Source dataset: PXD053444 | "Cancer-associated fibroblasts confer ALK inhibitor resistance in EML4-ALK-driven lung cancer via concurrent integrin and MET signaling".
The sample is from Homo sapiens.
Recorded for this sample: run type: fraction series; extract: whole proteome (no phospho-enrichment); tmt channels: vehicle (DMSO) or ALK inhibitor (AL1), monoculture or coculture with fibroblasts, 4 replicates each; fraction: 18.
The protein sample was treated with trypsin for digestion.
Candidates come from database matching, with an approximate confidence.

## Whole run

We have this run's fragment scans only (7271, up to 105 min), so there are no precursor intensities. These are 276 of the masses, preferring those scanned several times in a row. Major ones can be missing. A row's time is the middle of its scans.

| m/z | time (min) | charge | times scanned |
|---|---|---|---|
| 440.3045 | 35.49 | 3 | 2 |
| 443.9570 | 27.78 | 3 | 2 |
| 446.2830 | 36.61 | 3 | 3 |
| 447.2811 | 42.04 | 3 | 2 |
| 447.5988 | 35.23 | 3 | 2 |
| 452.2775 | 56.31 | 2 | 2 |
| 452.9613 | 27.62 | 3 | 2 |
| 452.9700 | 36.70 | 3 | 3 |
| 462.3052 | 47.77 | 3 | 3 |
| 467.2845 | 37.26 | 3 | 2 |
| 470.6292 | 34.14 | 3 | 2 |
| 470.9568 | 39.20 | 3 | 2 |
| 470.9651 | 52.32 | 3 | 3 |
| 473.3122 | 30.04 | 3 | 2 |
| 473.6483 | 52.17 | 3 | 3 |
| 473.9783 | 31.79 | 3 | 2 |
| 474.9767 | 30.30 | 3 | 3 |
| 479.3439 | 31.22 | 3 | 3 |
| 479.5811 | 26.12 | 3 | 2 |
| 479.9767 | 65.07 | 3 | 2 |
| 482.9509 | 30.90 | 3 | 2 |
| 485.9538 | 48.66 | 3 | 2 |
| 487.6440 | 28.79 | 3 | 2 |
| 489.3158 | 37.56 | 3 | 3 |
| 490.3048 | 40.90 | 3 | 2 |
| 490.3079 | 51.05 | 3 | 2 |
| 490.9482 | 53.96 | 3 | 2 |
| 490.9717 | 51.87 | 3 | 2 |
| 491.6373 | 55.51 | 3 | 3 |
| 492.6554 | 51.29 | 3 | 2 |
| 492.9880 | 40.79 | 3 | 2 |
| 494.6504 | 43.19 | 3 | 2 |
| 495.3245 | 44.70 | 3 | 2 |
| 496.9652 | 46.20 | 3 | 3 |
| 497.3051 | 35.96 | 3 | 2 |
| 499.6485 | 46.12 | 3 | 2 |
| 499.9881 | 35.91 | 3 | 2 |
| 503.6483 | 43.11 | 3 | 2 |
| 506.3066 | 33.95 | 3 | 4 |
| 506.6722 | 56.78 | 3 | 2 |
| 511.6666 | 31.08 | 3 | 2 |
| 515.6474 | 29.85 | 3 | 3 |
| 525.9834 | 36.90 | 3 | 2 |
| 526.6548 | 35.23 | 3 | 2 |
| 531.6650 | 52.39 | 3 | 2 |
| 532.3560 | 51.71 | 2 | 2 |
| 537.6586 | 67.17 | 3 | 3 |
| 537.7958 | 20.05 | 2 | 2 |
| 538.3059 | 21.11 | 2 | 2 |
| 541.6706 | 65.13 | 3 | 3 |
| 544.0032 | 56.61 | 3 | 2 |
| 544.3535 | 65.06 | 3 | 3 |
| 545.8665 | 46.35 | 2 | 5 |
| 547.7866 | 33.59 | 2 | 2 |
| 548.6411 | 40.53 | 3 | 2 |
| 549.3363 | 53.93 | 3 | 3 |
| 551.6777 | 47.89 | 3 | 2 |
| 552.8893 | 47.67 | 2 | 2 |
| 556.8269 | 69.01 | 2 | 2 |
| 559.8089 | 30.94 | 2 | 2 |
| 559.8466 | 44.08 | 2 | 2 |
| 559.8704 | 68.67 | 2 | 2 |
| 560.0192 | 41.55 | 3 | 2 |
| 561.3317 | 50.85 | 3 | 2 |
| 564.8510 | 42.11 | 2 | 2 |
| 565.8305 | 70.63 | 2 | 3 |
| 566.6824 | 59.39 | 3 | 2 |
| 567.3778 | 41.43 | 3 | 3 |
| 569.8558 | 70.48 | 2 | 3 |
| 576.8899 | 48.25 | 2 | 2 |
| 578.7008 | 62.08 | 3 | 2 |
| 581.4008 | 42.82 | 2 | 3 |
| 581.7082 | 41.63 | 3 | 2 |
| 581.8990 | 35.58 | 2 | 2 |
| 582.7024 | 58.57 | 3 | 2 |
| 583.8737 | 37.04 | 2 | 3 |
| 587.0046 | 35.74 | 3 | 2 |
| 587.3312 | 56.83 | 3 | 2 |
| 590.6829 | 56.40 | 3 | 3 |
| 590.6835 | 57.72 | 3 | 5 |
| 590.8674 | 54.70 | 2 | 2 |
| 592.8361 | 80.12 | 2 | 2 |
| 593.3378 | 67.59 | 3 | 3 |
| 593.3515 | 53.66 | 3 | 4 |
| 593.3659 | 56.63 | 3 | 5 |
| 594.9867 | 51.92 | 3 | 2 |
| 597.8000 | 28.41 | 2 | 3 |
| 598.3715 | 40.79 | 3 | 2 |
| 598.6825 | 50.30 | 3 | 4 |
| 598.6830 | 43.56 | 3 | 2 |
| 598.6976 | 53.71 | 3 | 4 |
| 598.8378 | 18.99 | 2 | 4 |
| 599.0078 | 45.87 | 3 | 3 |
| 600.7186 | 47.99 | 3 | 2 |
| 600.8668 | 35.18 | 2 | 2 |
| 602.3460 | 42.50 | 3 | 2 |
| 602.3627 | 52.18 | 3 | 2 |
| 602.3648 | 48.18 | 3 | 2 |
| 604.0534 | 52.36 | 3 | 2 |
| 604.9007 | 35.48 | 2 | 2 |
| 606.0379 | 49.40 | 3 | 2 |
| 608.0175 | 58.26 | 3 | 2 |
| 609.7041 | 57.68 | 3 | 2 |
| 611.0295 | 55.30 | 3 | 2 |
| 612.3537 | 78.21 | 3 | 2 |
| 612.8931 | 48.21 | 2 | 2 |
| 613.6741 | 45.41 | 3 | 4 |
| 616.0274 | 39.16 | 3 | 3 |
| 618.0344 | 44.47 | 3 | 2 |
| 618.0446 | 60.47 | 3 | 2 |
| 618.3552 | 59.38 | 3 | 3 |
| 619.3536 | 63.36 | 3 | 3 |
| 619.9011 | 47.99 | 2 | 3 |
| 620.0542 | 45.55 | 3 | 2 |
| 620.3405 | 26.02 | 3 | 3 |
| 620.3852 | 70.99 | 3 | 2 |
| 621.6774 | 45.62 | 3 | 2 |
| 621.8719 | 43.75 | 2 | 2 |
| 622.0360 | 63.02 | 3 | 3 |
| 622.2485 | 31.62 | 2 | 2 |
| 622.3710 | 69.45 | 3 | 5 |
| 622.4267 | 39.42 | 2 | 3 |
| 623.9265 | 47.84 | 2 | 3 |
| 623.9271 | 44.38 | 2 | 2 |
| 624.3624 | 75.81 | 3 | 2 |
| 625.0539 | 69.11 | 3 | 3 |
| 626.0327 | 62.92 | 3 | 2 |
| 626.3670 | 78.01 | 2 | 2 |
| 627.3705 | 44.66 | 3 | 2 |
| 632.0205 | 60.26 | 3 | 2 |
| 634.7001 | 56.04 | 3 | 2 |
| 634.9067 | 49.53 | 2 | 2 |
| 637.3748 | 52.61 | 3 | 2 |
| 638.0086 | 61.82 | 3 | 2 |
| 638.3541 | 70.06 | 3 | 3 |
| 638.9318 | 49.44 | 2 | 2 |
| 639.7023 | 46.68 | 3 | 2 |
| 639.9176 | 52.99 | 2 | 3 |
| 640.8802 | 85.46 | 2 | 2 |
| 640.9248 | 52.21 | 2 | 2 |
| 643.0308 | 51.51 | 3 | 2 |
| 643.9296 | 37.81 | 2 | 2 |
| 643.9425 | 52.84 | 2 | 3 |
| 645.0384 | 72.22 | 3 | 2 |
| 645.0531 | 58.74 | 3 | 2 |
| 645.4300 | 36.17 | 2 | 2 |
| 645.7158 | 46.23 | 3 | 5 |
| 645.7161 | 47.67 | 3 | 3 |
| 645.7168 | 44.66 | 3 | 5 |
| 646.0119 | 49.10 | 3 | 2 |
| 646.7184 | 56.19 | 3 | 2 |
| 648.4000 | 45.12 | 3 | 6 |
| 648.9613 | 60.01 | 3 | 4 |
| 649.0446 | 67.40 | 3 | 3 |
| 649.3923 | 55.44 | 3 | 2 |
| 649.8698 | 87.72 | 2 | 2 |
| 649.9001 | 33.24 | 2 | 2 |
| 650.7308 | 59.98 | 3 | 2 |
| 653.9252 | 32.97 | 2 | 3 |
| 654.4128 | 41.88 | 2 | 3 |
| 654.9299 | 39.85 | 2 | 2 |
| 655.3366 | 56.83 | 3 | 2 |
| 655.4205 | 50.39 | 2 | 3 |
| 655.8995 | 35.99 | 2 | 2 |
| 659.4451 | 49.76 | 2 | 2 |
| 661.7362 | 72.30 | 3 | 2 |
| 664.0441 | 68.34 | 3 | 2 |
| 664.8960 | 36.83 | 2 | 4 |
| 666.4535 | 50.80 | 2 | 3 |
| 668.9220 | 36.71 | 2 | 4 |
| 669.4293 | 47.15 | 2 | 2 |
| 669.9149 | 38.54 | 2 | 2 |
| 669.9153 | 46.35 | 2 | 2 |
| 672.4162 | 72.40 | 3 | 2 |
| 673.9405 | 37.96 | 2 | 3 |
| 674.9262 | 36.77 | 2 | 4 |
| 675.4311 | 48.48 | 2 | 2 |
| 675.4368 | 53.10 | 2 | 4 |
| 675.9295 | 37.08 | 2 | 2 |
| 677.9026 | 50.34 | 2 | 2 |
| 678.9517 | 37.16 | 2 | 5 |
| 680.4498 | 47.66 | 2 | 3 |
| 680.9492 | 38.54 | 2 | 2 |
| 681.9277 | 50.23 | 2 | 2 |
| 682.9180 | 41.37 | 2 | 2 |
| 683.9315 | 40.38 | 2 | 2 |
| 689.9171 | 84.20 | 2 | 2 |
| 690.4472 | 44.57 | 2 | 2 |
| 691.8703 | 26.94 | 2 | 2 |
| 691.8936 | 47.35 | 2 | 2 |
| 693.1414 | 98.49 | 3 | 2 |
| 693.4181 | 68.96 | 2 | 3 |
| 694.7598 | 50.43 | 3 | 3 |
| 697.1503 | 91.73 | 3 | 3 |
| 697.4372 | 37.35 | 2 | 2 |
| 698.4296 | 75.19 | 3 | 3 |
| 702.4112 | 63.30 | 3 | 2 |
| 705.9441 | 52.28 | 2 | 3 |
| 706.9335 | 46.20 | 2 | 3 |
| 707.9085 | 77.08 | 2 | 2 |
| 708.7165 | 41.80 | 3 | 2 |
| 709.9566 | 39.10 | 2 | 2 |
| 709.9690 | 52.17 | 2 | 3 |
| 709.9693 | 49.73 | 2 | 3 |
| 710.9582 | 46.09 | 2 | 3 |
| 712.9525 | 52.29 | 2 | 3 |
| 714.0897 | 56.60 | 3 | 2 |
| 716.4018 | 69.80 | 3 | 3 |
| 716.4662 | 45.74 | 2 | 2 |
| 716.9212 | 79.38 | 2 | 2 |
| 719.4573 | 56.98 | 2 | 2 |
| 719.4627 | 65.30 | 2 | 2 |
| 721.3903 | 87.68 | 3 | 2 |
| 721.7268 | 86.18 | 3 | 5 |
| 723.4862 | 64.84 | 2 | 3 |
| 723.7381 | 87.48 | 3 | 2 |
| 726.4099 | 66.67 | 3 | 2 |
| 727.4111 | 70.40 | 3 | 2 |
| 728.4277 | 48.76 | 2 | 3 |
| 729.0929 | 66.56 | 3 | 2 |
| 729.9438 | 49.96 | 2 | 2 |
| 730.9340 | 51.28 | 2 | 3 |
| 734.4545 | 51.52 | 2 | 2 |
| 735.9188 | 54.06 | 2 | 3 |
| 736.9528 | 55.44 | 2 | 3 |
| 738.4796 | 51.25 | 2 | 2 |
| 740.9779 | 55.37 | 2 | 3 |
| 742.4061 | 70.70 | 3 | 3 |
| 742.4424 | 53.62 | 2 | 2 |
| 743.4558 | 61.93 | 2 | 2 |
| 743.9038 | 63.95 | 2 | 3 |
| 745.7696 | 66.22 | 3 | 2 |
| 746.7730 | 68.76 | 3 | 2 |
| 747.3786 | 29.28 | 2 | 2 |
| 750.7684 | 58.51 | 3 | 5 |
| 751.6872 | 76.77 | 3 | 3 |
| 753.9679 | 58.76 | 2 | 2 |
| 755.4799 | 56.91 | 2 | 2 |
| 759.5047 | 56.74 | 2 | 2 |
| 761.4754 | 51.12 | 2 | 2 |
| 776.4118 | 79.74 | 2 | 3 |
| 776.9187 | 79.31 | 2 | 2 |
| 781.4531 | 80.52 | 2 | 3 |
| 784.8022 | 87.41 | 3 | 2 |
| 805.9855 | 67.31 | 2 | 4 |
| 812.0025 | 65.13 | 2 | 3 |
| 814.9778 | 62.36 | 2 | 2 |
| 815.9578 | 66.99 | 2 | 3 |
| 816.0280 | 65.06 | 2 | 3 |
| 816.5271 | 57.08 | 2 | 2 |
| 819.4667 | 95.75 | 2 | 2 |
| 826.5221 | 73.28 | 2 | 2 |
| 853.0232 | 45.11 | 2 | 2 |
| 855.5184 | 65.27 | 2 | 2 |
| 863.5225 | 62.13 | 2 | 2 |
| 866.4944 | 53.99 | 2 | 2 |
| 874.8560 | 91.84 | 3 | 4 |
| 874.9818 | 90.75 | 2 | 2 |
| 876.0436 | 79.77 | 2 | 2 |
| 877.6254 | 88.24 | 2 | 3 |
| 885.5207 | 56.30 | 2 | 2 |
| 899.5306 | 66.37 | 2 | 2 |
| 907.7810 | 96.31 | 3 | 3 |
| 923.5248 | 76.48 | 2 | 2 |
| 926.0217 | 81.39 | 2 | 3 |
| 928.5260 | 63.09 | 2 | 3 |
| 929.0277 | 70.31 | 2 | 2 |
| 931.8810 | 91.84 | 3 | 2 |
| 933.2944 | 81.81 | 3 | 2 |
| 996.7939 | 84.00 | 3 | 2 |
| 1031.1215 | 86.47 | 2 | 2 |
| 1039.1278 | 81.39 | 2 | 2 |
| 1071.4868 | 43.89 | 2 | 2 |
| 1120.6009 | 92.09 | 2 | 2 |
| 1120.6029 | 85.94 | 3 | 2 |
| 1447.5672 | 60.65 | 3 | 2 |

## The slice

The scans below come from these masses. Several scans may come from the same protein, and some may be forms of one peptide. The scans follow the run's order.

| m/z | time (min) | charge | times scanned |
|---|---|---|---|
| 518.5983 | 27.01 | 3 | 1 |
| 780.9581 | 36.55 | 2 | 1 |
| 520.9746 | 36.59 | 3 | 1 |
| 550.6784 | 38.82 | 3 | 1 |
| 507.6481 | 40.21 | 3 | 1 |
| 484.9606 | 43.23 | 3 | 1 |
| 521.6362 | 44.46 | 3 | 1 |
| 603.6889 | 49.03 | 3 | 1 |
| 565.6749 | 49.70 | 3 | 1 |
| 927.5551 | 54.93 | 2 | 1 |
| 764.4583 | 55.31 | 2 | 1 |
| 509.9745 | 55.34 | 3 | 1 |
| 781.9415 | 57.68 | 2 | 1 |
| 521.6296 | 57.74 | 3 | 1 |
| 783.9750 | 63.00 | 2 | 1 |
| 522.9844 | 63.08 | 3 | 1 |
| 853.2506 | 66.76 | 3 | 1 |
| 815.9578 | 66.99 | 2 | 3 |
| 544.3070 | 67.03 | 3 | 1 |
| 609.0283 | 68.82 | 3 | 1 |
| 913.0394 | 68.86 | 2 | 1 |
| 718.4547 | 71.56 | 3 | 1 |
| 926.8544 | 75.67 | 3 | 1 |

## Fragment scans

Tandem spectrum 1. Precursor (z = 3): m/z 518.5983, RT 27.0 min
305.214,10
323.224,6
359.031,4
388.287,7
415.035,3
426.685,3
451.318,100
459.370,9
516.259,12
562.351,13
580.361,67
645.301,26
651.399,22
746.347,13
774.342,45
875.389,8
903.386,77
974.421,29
Putative IDs:
1. VREMEEEAEK[TMTpro] | 99%
Protein: Polyadenylate-binding protein 2 (PABPN1, Q86U42) (or a close relative)
Matched peaks:
305.214,10 <cleaved tag>
323.224,6 <?>
359.031,4 <?>
388.287,7 <?>
415.035,3 <?>
426.685,3 <?>
451.318,100 <y1>
459.370,9 <?>
516.259,12 <b4>
562.351,13 <y2-H2O>
580.361,67 <y2>
645.301,26 <b5>
651.399,22 <y3>
746.347,13 <a6>
774.342,45 <b6>
875.389,8 <a7>
903.386,77 <b7>
974.421,29 <b8>

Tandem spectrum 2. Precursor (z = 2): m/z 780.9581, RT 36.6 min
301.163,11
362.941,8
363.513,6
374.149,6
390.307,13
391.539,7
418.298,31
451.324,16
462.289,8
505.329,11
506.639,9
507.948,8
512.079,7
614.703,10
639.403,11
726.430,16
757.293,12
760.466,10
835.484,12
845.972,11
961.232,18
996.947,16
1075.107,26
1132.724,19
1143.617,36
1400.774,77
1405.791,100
Putative IDs:
1. [TMTpro]-ISTGTASSTK[TMTpro] | 99%
Protein: Cytospin-A (SPECC1L, Q69YQ0)
Matched peaks:
301.163,11 <?>
362.941,8 <?>
363.513,6 <?>
374.149,6 <?>
390.307,13 <a1>
391.539,7 <?>
418.298,31 <b1>
451.324,16 <y1>
462.289,8 <?>
505.329,11 <b2>
506.639,9 <?>
507.948,8 <?>
512.079,7 <?>
614.703,10 <?>
639.403,11 <y3>
726.430,16 <y4>
757.293,12 <?>
760.466,10 <?>
835.484,12 <b6>
845.972,11 <?>
961.232,18 <?>
996.947,16 <?>
1075.107,26 <?>
1132.724,19 <?>
1143.617,36 <y9>
1400.774,77 <?>
1405.791,100 <?>

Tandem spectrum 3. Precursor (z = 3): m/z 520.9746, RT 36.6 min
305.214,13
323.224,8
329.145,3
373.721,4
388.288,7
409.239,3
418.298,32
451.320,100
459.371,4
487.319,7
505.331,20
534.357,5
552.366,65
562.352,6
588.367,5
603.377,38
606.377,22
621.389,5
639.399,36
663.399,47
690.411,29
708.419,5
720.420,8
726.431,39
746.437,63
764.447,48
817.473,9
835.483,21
Same neutral mass as scan 2, at another charge and at about the same time. The peaks in common include scan 2's b1, b2, b6, y1, y3 and y4.
Putative IDs:
1. [TMTpro]-ISTGTASSTK[TMTpro] | 99%
Protein: Cytospin-A (SPECC1L, Q69YQ0)
Matched peaks:
305.214,13 <cleaved tag>
323.224,8 <?>
329.145,3 <?>
373.721,4 <?>
388.288,7 <?>
409.239,3 <?>
418.298,32 <b1>
451.320,100 <y1>
459.371,4 <?>
487.319,7 <b2-H2O>
505.331,20 <b2>
534.357,5 <y2-H2O>
552.366,65 <y2>
562.352,6 <?>
588.367,5 <b3-H2O>
603.377,38 <?>
606.377,22 <b3>
621.389,5 <y3-H2O>
639.399,36 <y3>
663.399,47 <b4>
690.411,29 <?>
708.419,5 <y4-H2O>
720.420,8 <?>
726.431,39 <y4>
746.437,63 <b5-H2O>
764.447,48 <b5>
817.473,9 <b6-H2O>
835.483,21 <b6>

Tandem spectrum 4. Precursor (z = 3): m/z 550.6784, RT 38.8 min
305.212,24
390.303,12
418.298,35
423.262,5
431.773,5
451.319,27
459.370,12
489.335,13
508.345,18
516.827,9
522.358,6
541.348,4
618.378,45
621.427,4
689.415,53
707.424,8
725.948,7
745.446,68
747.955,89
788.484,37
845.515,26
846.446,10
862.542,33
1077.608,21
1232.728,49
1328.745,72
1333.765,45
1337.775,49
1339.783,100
Putative IDs:
1. [TMTpro]-IAEAVPGRTK[TMTpro] | 99%
Protein: DnaJ homolog subfamily C member 2 (DNAJC2, Q99543)
Matched peaks:
305.212,24 <cleaved tag>
390.303,12 <a1>
418.298,35 <b1>
423.262,5 <y5-NH3²⁺>
431.773,5 <y5²⁺>
451.319,27 <y1>
459.370,12 <?>
489.335,13 <b2>
508.345,18 <?>
516.827,9 <y7²⁺>
522.358,6 <?>
541.348,4 <?>
618.378,45 <b3>
621.427,4 <?>
689.415,53 <b4>
707.424,8 <?>
725.948,7 <?>
745.446,68 <?>
747.955,89 <?>
788.484,37 <b5>
845.515,26 <y5-NH3>
846.446,10 <?>
862.542,33 <y5>
1077.608,21 <?>
1232.728,49 <y9>
1328.745,72 <?>
1333.765,45 <?>
1337.775,49 <?>
1339.783,100 <?>

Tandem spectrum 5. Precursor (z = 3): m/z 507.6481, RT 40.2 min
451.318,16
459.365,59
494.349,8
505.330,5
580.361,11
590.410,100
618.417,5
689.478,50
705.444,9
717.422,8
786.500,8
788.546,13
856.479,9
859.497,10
Putative IDs:
1. [TMTpro]-VTISVHEK[TMTpro] | 99%
Protein: Platelet-derived growth factor receptor alpha (PDGFRA, P16234)
Matched peaks:
451.318,16 <y1>
459.365,59 <?>
494.349,8 <?>
505.330,5 <b2>
580.361,11 <y2>
590.410,100 <?>
618.417,5 <b3>
689.478,50 <?>
705.444,9 <b4>
717.422,8 <y3>
786.500,8 <b5-H2O>
788.546,13 <?>
856.479,9 <?>
859.497,10 <?>

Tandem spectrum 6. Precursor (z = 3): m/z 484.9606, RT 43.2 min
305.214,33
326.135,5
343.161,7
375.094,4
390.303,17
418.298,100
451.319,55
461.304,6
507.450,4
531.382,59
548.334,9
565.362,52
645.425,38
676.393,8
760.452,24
Putative IDs:
1. [TMTpro]-ILNDQNK[TMTpro] | 99%
Protein: Kinectin (KTN1, Q86UP2)
Matched peaks:
305.214,33 <cleaved tag>
326.135,5 <?>
343.161,7 <LND internal>
375.094,4 <?>
390.303,17 <a1>
418.298,100 <b1>
451.319,55 <y1>
461.304,6 <?>
507.450,4 <?>
531.382,59 <b2>
548.334,9 <y2-NH3>
565.362,52 <y2>
645.425,38 <b3>
676.393,8 <y3-NH3>
760.452,24 <b4>

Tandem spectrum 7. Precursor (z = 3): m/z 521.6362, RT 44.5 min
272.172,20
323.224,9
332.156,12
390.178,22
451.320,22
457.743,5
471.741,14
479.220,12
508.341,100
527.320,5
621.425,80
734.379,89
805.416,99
Putative IDs:
1. [TMTpro]-WQDAHLGK[TMTpro] | 99%
Protein: DNA-directed RNA polymerase I subunit RPA1 (POLR1A, O95602)
Matched peaks:
272.172,20 <?>
323.224,9 <?>
332.156,12 <?>
390.178,22 <?>
451.320,22 <y1>
457.743,5 <?>
471.741,14 <b5²⁺>
479.220,12 <?>
508.341,100 <y2>
527.320,5 <?>
621.425,80 <y3>
734.379,89 <b3>
805.416,99 <b4>

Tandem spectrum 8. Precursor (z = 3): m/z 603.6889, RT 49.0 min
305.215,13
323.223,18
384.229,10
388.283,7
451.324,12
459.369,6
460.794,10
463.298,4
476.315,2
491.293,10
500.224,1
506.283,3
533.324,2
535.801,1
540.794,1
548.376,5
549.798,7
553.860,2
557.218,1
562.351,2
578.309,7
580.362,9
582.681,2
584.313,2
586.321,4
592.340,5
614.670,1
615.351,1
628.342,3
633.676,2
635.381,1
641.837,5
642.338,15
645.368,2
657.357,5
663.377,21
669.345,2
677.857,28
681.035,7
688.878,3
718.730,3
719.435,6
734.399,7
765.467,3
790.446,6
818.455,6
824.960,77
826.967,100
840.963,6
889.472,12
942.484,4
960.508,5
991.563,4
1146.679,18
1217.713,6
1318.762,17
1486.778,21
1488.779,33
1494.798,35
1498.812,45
Putative IDs:
1. [TMTpro]-WTAPEALREK[TMTpro] | 99%
Protein: Tyrosine-protein kinase CSK (CSK, P41240)
Matched peaks:
305.215,13 <cleaved tag>
323.223,18 <?>
384.229,10 <?>
388.283,7 <?>
451.324,12 <y1>
459.369,6 <?>
460.794,10 <y5²⁺>
463.298,4 <a1>
476.315,2 <?>
491.293,10 <b1>
500.224,1 <?>
506.283,3 <?>
533.324,2 <?>
535.801,1 <?>
540.794,1 <?>
548.376,5 <?>
549.798,7 <?>
553.860,2 <?>
557.218,1 <?>
562.351,2 <y2-H2O>
578.309,7 <?>
580.362,9 <y2>
582.681,2 <?>
584.313,2 <?>
586.321,4 <?>
592.340,5 <b2>
614.670,1 <?>
615.351,1 <b8²⁺>
628.342,3 <?>
633.676,2 <?>
635.381,1 <a3>
641.837,5 <?>
642.338,15 <?>
645.368,2 <b3-H2O>
657.357,5 <?>
663.377,21 <b3>
669.345,2 <?>
677.857,28 <?>
681.035,7 <?>
688.878,3 <?>
718.730,3 <?>
719.435,6 <y3-NH3>
734.399,7 <?>
765.467,3 <?>
790.446,6 <?>
818.455,6 <?>
824.960,77 <?>
826.967,100 <?>
840.963,6 <?>
889.472,12 <b5>
942.484,4 <?>
960.508,5 <b6>
991.563,4 <?>
1146.679,18 <y7>
1217.713,6 <y8>
1318.762,17 <y9>
1486.778,21 <?>
1488.779,33 <?>
1494.798,35 <?>
1498.812,45 <?>

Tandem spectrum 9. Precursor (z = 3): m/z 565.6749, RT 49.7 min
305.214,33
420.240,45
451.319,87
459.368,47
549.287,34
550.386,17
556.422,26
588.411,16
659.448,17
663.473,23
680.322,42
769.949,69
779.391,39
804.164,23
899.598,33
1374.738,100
Putative IDs:
1. [TMTpro]-DEMVPRLVK[TMTpro] | 99%
Protein: Protein RCC2 (RCC2, Q9P258)
Matched peaks:
305.214,33 <cleaved tag>
420.240,45 <b1>
451.319,87 <y1>
459.368,47 <?>
549.287,34 <b2>
550.386,17 <y2>
556.422,26 <?>
588.411,16 <?>
659.448,17 <?>
663.473,23 <y3>
680.322,42 <b3>
769.949,69 <?>
779.391,39 <b4>
804.164,23 <?>
899.598,33 <y5-NH3>
1374.738,100 <?>

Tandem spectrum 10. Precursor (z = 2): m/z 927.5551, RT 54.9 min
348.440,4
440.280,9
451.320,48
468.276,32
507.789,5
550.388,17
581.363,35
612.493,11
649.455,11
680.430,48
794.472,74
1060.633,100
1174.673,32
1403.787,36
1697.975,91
Putative IDs:
1. [TMTpro]-YLVNPEGQVVK[TMTpro] | 99%
Protein: Probable glutathione peroxidase 8 (GPX8, Q8TED1)
Matched peaks:
348.440,4 <?>
440.280,9 <a1>
451.320,48 <y1>
468.276,32 <b1>
507.789,5 <?>
550.388,17 <y2>
581.363,35 <b2>
612.493,11 <?>
649.455,11 <y3>
680.430,48 <b3>
794.472,74 <b4>
1060.633,100 <y7>
1174.673,32 <y8>
1403.787,36 <b10>
1697.975,91 <?>

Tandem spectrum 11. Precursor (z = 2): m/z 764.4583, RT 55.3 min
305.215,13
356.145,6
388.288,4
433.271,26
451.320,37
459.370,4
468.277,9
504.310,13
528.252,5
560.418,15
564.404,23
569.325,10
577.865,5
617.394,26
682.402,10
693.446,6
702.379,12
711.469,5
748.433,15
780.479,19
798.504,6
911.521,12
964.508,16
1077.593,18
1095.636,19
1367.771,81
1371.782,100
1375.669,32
Putative IDs:
1. [TMTpro]-QALMSELK[TMTpro] | 99%
Protein: Platelet-derived growth factor receptor alpha (PDGFRA, P16234) (or a close relative)
Matched peaks:
305.215,13 <cleaved tag>
356.145,6 <?>
388.288,4 <?>
433.271,26 <b1>
451.320,37 <y1>
459.370,4 <?>
468.277,9 <?>
504.310,13 <b2>
528.252,5 <?>
560.418,15 <?>
564.404,23 <y2>
569.325,10 <?>
577.865,5 <?>
617.394,26 <b3>
682.402,10 <?>
693.446,6 <y3>
702.379,12 <?>
711.469,5 <?>
748.433,15 <b4>
780.479,19 <y4>
798.504,6 <?>
911.521,12 <y5>
964.508,16 <b6>
1077.593,18 <b7>
1095.636,19 <y7>
1367.771,81 <?>
1371.782,100 <?>
1375.669,32 <?>

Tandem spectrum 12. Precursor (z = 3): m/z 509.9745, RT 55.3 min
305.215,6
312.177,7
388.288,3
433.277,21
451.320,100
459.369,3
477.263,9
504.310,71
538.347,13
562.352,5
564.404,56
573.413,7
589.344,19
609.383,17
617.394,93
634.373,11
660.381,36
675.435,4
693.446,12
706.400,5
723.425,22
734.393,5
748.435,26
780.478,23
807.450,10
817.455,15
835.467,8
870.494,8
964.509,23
The same neutral mass as scan 11, in a different charge state and at about the same time. The peaks in common include scan 11's b2, b3, b4, b6, y1, y2, y3 and y4.
Putative IDs:
1. [TMTpro]-QALMSELK[TMTpro] | 99%
Protein: Platelet-derived growth factor receptor alpha (PDGFRA, P16234) (or a close relative)
Matched peaks:
305.215,6 <cleaved tag>
312.177,7 <?>
388.288,3 <?>
433.277,21 <b1>
451.320,100 <y1>
459.369,3 <?>
477.263,9 <?>
504.310,71 <b2>
538.347,13 <?>
562.352,5 <?>
564.404,56 <y2>
573.413,7 <?>
589.344,19 <?>
609.383,17 <?>
617.394,93 <b3>
634.373,11 <?>
660.381,36 <?>
675.435,4 <y3-H2O>
693.446,12 <y3>
706.400,5 <?>
723.425,22 <?>
734.393,5 <?>
748.435,26 <b4>
780.478,23 <y4>
807.450,10 <?>
817.455,15 <b5-H2O>
835.467,8 <b5>
870.494,8 <?>
964.509,23 <b6>

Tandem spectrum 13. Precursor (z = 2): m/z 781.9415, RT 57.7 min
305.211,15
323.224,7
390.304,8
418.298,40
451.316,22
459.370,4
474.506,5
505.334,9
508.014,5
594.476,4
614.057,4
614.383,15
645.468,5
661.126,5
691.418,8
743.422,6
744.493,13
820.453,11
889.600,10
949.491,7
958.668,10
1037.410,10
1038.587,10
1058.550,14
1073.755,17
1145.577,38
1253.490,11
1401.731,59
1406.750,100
Putative IDs:
1. [TMTpro]-ISWEEYK[TMTpro] | 99%
Protein: Reticulocalbin-1 (RCN1, Q15293)
Matched peaks:
305.211,15 <?>
323.224,7 <?>
390.304,8 <a1>
418.298,40 <b1>
451.316,22 <y1>
459.370,4 <?>
474.506,5 <?>
505.334,9 <b2>
508.014,5 <?>
594.476,4 <?>
614.057,4 <?>
614.383,15 <y2>
645.468,5 <?>
661.126,5 <?>
691.418,8 <b3>
743.422,6 <y3>
744.493,13 <?>
820.453,11 <b4>
889.600,10 <?>
949.491,7 <b5>
958.668,10 <?>
1037.410,10 <?>
1038.587,10 <?>
1058.550,14 <y5>
1073.755,17 <?>
1145.577,38 <y6>
1253.490,11 <?>
1401.731,59 <?>
1406.750,100 <?>

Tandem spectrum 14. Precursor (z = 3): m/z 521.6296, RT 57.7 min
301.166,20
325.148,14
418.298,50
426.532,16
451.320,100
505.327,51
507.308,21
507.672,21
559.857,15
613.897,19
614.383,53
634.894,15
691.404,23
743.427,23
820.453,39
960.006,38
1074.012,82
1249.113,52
Same neutral mass as scan 13, at another charge and at about the same time. Shared peaks include that scan's b1, b2, b3, b4, y1, y2 and y3.
Putative IDs:
1. [TMTpro]-ISWEEYK[TMTpro] | 99%
Protein: Reticulocalbin-1 (RCN1, Q15293)
Matched peaks:
301.166,20 <?>
325.148,14 <?>
418.298,50 <b1>
426.532,16 <?>
451.320,100 <y1>
505.327,51 <b2>
507.308,21 <?>
507.672,21 <?>
559.857,15 <?>
613.897,19 <?>
614.383,53 <y2>
634.894,15 <?>
691.404,23 <b3>
743.427,23 <y3>
820.453,39 <b4>
960.006,38 <?>
1074.012,82 <?>
1249.113,52 <?>

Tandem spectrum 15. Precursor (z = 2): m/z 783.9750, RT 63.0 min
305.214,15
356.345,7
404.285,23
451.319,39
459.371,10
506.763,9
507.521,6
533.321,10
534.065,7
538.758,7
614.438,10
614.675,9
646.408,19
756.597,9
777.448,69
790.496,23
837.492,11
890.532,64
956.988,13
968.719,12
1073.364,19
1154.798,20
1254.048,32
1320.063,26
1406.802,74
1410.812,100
Putative IDs:
1. [TMTpro]-VELMLPEK[TMTpro] | 99%
Protein: Mitochondrial pyruvate carrier 2 (MPC2, O95563)
Matched peaks:
305.214,15 <cleaved tag>
356.345,7 <?>
404.285,23 <b1>
451.319,39 <y1>
459.371,10 <?>
506.763,9 <?>
507.521,6 <?>
533.321,10 <b2>
534.065,7 <?>
538.758,7 <?>
614.438,10 <?>
614.675,9 <?>
646.408,19 <b3>
756.597,9 <?>
777.448,69 <b4>
790.496,23 <y4>
837.492,11 <?>
890.532,64 <b5>
956.988,13 <?>
968.719,12 <?>
1073.364,19 <?>
1154.798,20 <?>
1254.048,32 <?>
1320.063,26 <?>
1406.802,74 <?>
1410.812,100 <?>

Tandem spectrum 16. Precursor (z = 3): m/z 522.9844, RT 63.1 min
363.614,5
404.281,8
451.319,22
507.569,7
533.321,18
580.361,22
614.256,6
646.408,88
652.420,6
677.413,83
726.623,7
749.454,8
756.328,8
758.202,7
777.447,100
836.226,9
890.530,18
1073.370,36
The same neutral mass as scan 15, in a different charge state and at about the same time. Recurring here: that scan's b1, b2, b3, b4, b5 and y1.
Putative IDs:
1. [TMTpro]-VELMLPEK[TMTpro] | 99%
Protein: Mitochondrial pyruvate carrier 2 (MPC2, O95563)
Matched peaks:
363.614,5 <?>
404.281,8 <b1>
451.319,22 <y1>
507.569,7 <?>
533.321,18 <b2>
580.361,22 <y2>
614.256,6 <?>
646.408,88 <b3>
652.420,6 <?>
677.413,83 <y3>
726.623,7 <?>
749.454,8 <a4>
756.328,8 <?>
758.202,7 <?>
777.447,100 <b4>
836.226,9 <?>
890.530,18 <b5>
1073.370,36 <?>

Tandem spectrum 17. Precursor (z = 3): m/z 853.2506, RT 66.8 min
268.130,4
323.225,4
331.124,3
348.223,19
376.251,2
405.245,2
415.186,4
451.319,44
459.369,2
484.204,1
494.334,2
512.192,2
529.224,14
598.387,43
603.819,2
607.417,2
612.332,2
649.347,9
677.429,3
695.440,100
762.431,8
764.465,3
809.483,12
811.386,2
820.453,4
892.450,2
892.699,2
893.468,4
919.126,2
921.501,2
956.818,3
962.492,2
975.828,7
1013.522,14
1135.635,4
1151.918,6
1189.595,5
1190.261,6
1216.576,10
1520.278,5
Putative IDs: no peptide assigned

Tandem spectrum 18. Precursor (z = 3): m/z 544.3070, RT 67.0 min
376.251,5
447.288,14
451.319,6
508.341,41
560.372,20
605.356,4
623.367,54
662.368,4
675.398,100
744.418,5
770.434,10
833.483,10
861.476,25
Putative IDs:
1. [TMTpro]-AAIDWFDGK[TMTpro] | 98%
Protein: RNA-binding protein FUS (FUS, P35637) (or a close relative)
Matched peaks:
376.251,5 <b1>
447.288,14 <b2>
451.319,6 <y1>
508.341,41 <y2>
560.372,20 <b3>
605.356,4 <y3-H2O>
623.367,54 <y3>
662.368,4 <?>
675.398,100 <b4>
744.418,5 <?>
770.434,10 <y4>
833.483,10 <a5>
861.476,25 <b5>

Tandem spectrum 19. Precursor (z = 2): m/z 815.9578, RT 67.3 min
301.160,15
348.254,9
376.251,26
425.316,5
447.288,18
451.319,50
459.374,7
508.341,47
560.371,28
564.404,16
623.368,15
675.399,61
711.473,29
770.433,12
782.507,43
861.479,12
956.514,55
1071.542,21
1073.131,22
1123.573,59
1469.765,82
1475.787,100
The same neutral mass as scan 18, in a different charge state and at about the same time. Recurring here: that scan's b2, b3, b4, b5, y1, y2, y3 and y4.
Putative IDs:
1. [TMTpro]-AAIDWFDGK[TMTpro] | 99%
Protein: RNA-binding protein FUS (FUS, P35637) (or a close relative)
Matched peaks:
301.160,15 <?>
348.254,9 <a1>
376.251,26 <b1>
425.316,5 <?>
447.288,18 <b2>
451.319,50 <y1>
459.374,7 <?>
508.341,47 <y2>
560.371,28 <b3>
564.404,16 <?>
623.368,15 <y3>
675.399,61 <b4>
711.473,29 <?>
770.433,12 <y4>
782.507,43 <?>
861.479,12 <b5>
956.514,55 <y5>
1071.542,21 <y6>
1073.131,22 <?>
1123.573,59 <b7>
1469.765,82 <?>
1475.787,100 <?>

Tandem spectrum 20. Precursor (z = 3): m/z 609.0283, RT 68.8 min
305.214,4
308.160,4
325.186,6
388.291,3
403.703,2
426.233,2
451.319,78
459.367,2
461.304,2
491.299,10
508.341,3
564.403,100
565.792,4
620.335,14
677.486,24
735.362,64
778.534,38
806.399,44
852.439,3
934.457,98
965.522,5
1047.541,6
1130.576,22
Putative IDs:
1. [TMTpro]-WEDAQITLLK[TMTpro] | 99%
Protein: Sorting nexin-2 (SNX2, O60749)
Matched peaks:
305.214,4 <cleaved tag>
308.160,4 <?>
325.186,6 <?>
388.291,3 <?>
403.703,2 <?>
426.233,2 <?>
451.319,78 <y1>
459.367,2 <?>
461.304,2 <?>
491.299,10 <?>
508.341,3 <?>
564.403,100 <y2>
565.792,4 <?>
620.335,14 <b2>
677.486,24 <y3>
735.362,64 <b3>
778.534,38 <y4>
806.399,44 <b4>
852.439,3 <?>
934.457,98 <b5>
965.522,5 <?>
1047.541,6 <b6>
1130.576,22 <b7-H2O>

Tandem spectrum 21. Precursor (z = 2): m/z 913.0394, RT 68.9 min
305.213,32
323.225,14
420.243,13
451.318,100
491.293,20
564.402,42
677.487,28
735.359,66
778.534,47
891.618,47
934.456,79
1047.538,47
Same neutral mass as scan 20, in a different charge state and at about the same time. The peaks in common include scan 20's b3, b5, b6, y1, y2, y3 and y4.
Putative IDs:
1. [TMTpro]-WEDAQITLLK[TMTpro] | 99%
Protein: Sorting nexin-2 (SNX2, O60749)
Matched peaks:
305.213,32 <cleaved tag>
323.225,14 <?>
420.243,13 <?>
451.318,100 <y1>
491.293,20 <b1>
564.402,42 <y2>
677.487,28 <y3>
735.359,66 <b3>
778.534,47 <y4>
891.618,47 <y5>
934.456,79 <b5>
1047.538,47 <b6>

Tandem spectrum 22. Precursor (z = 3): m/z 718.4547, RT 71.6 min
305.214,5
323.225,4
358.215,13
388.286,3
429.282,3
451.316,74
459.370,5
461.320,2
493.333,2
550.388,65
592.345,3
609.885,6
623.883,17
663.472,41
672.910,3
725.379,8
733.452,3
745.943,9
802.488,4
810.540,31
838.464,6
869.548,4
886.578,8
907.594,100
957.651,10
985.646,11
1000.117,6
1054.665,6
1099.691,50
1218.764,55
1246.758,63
Putative IDs:
1. [TMTpro]-RILQAVNFPFLVK[TMTpro] | 99%
Protein: cAMP-dependent protein kinase catalytic subunit alpha (PRKACA, P17612)
Matched peaks:
305.214,5 <cleaved tag>
323.225,4 <?>
358.215,13 <PFL internal>
388.286,3 <?>
429.282,3 <?>
451.316,74 <y1>
459.370,5 <?>
461.320,2 <b1>
493.333,2 <?>
550.388,65 <y2>
592.345,3 <?>
609.885,6 <?>
623.883,17 <b8²⁺>
663.472,41 <y3>
672.910,3 <?>
725.379,8 <?>
733.452,3 <?>
745.943,9 <b10²⁺>
802.488,4 <b11²⁺>
810.540,31 <y4>
838.464,6 <?>
869.548,4 <b5-NH3>
886.578,8 <b5>
907.594,100 <y5>
957.651,10 <a6>
985.646,11 <b6>
1000.117,6 <?>
1054.665,6 <y6>
1099.691,50 <b7>
1218.764,55 <a8>
1246.758,63 <b8>

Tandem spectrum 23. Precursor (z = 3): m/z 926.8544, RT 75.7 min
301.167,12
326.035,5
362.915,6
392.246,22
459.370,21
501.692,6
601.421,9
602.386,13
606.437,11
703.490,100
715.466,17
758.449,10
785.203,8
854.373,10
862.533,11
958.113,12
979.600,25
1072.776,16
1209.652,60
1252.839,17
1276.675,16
Putative IDs: unidentified

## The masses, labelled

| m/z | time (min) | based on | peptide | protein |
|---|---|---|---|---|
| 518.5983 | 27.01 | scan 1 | VREMEEEAEK[TMTpro] | PABPN1 (or a close relative) |
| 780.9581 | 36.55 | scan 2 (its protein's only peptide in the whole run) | [TMTpro]-ISTGTASSTK[TMTpro] | SPECC1L (rests on one peptide) |
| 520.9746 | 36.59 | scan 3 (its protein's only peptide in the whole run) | [TMTpro]-ISTGTASSTK[TMTpro] | SPECC1L (rests on one peptide) |
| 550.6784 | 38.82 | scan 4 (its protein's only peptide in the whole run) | [TMTpro]-IAEAVPGRTK[TMTpro] | DNAJC2 (rests on one peptide) |
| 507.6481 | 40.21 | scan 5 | [TMTpro]-VTISVHEK[TMTpro] | PDGFRA |
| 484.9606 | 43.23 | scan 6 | [TMTpro]-ILNDQNK[TMTpro] | KTN1 |
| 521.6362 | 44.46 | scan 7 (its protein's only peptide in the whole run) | [TMTpro]-WQDAHLGK[TMTpro] | POLR1A (rests on one peptide) |
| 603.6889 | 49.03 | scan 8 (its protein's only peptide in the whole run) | [TMTpro]-WTAPEALREK[TMTpro] | CSK (rests on one peptide) |
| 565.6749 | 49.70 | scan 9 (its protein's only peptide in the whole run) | [TMTpro]-DEMVPRLVK[TMTpro] | RCC2 (rests on one peptide) |
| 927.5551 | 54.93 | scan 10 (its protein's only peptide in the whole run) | [TMTpro]-YLVNPEGQVVK[TMTpro] | GPX8 (rests on one peptide) |
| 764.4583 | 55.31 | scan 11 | [TMTpro]-QALMSELK[TMTpro] | PDGFRA (or a close relative) |
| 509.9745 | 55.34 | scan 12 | [TMTpro]-QALMSELK[TMTpro] | PDGFRA (or a close relative) |
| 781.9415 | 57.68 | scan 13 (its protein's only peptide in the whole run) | [TMTpro]-ISWEEYK[TMTpro] | RCN1 (rests on one peptide) |
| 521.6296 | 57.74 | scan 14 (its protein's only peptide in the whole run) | [TMTpro]-ISWEEYK[TMTpro] | RCN1 (rests on one peptide) |
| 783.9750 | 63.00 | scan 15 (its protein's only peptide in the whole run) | [TMTpro]-VELMLPEK[TMTpro] | MPC2 (rests on one peptide) |
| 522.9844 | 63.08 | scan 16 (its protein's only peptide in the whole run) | [TMTpro]-VELMLPEK[TMTpro] | MPC2 (rests on one peptide) |
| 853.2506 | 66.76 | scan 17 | unassigned | - |
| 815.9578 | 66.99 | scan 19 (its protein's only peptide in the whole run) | [TMTpro]-AAIDWFDGK[TMTpro] | FUS (or a close relative) (rests on one peptide) |
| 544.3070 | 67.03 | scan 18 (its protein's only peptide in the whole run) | [TMTpro]-AAIDWFDGK[TMTpro] | FUS (or a close relative) (rests on one peptide) |
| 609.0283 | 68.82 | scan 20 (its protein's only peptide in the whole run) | [TMTpro]-WEDAQITLLK[TMTpro] | SNX2 (rests on one peptide) |
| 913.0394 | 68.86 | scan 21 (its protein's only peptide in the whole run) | [TMTpro]-WEDAQITLLK[TMTpro] | SNX2 (rests on one peptide) |
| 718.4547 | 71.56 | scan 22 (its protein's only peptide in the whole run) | [TMTpro]-RILQAVNFPFLVK[TMTpro] | PRKACA (rests on one peptide) |
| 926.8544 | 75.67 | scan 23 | unassigned | - |

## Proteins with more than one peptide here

- Scans 5, 11 and 12: 2 peptides of Platelet-derived growth factor receptor alpha (PDGFRA, P16234). These scans cover residues 305-312 and 639-646 of its 1089 residues. 1 of the peptides could also come from a close relative.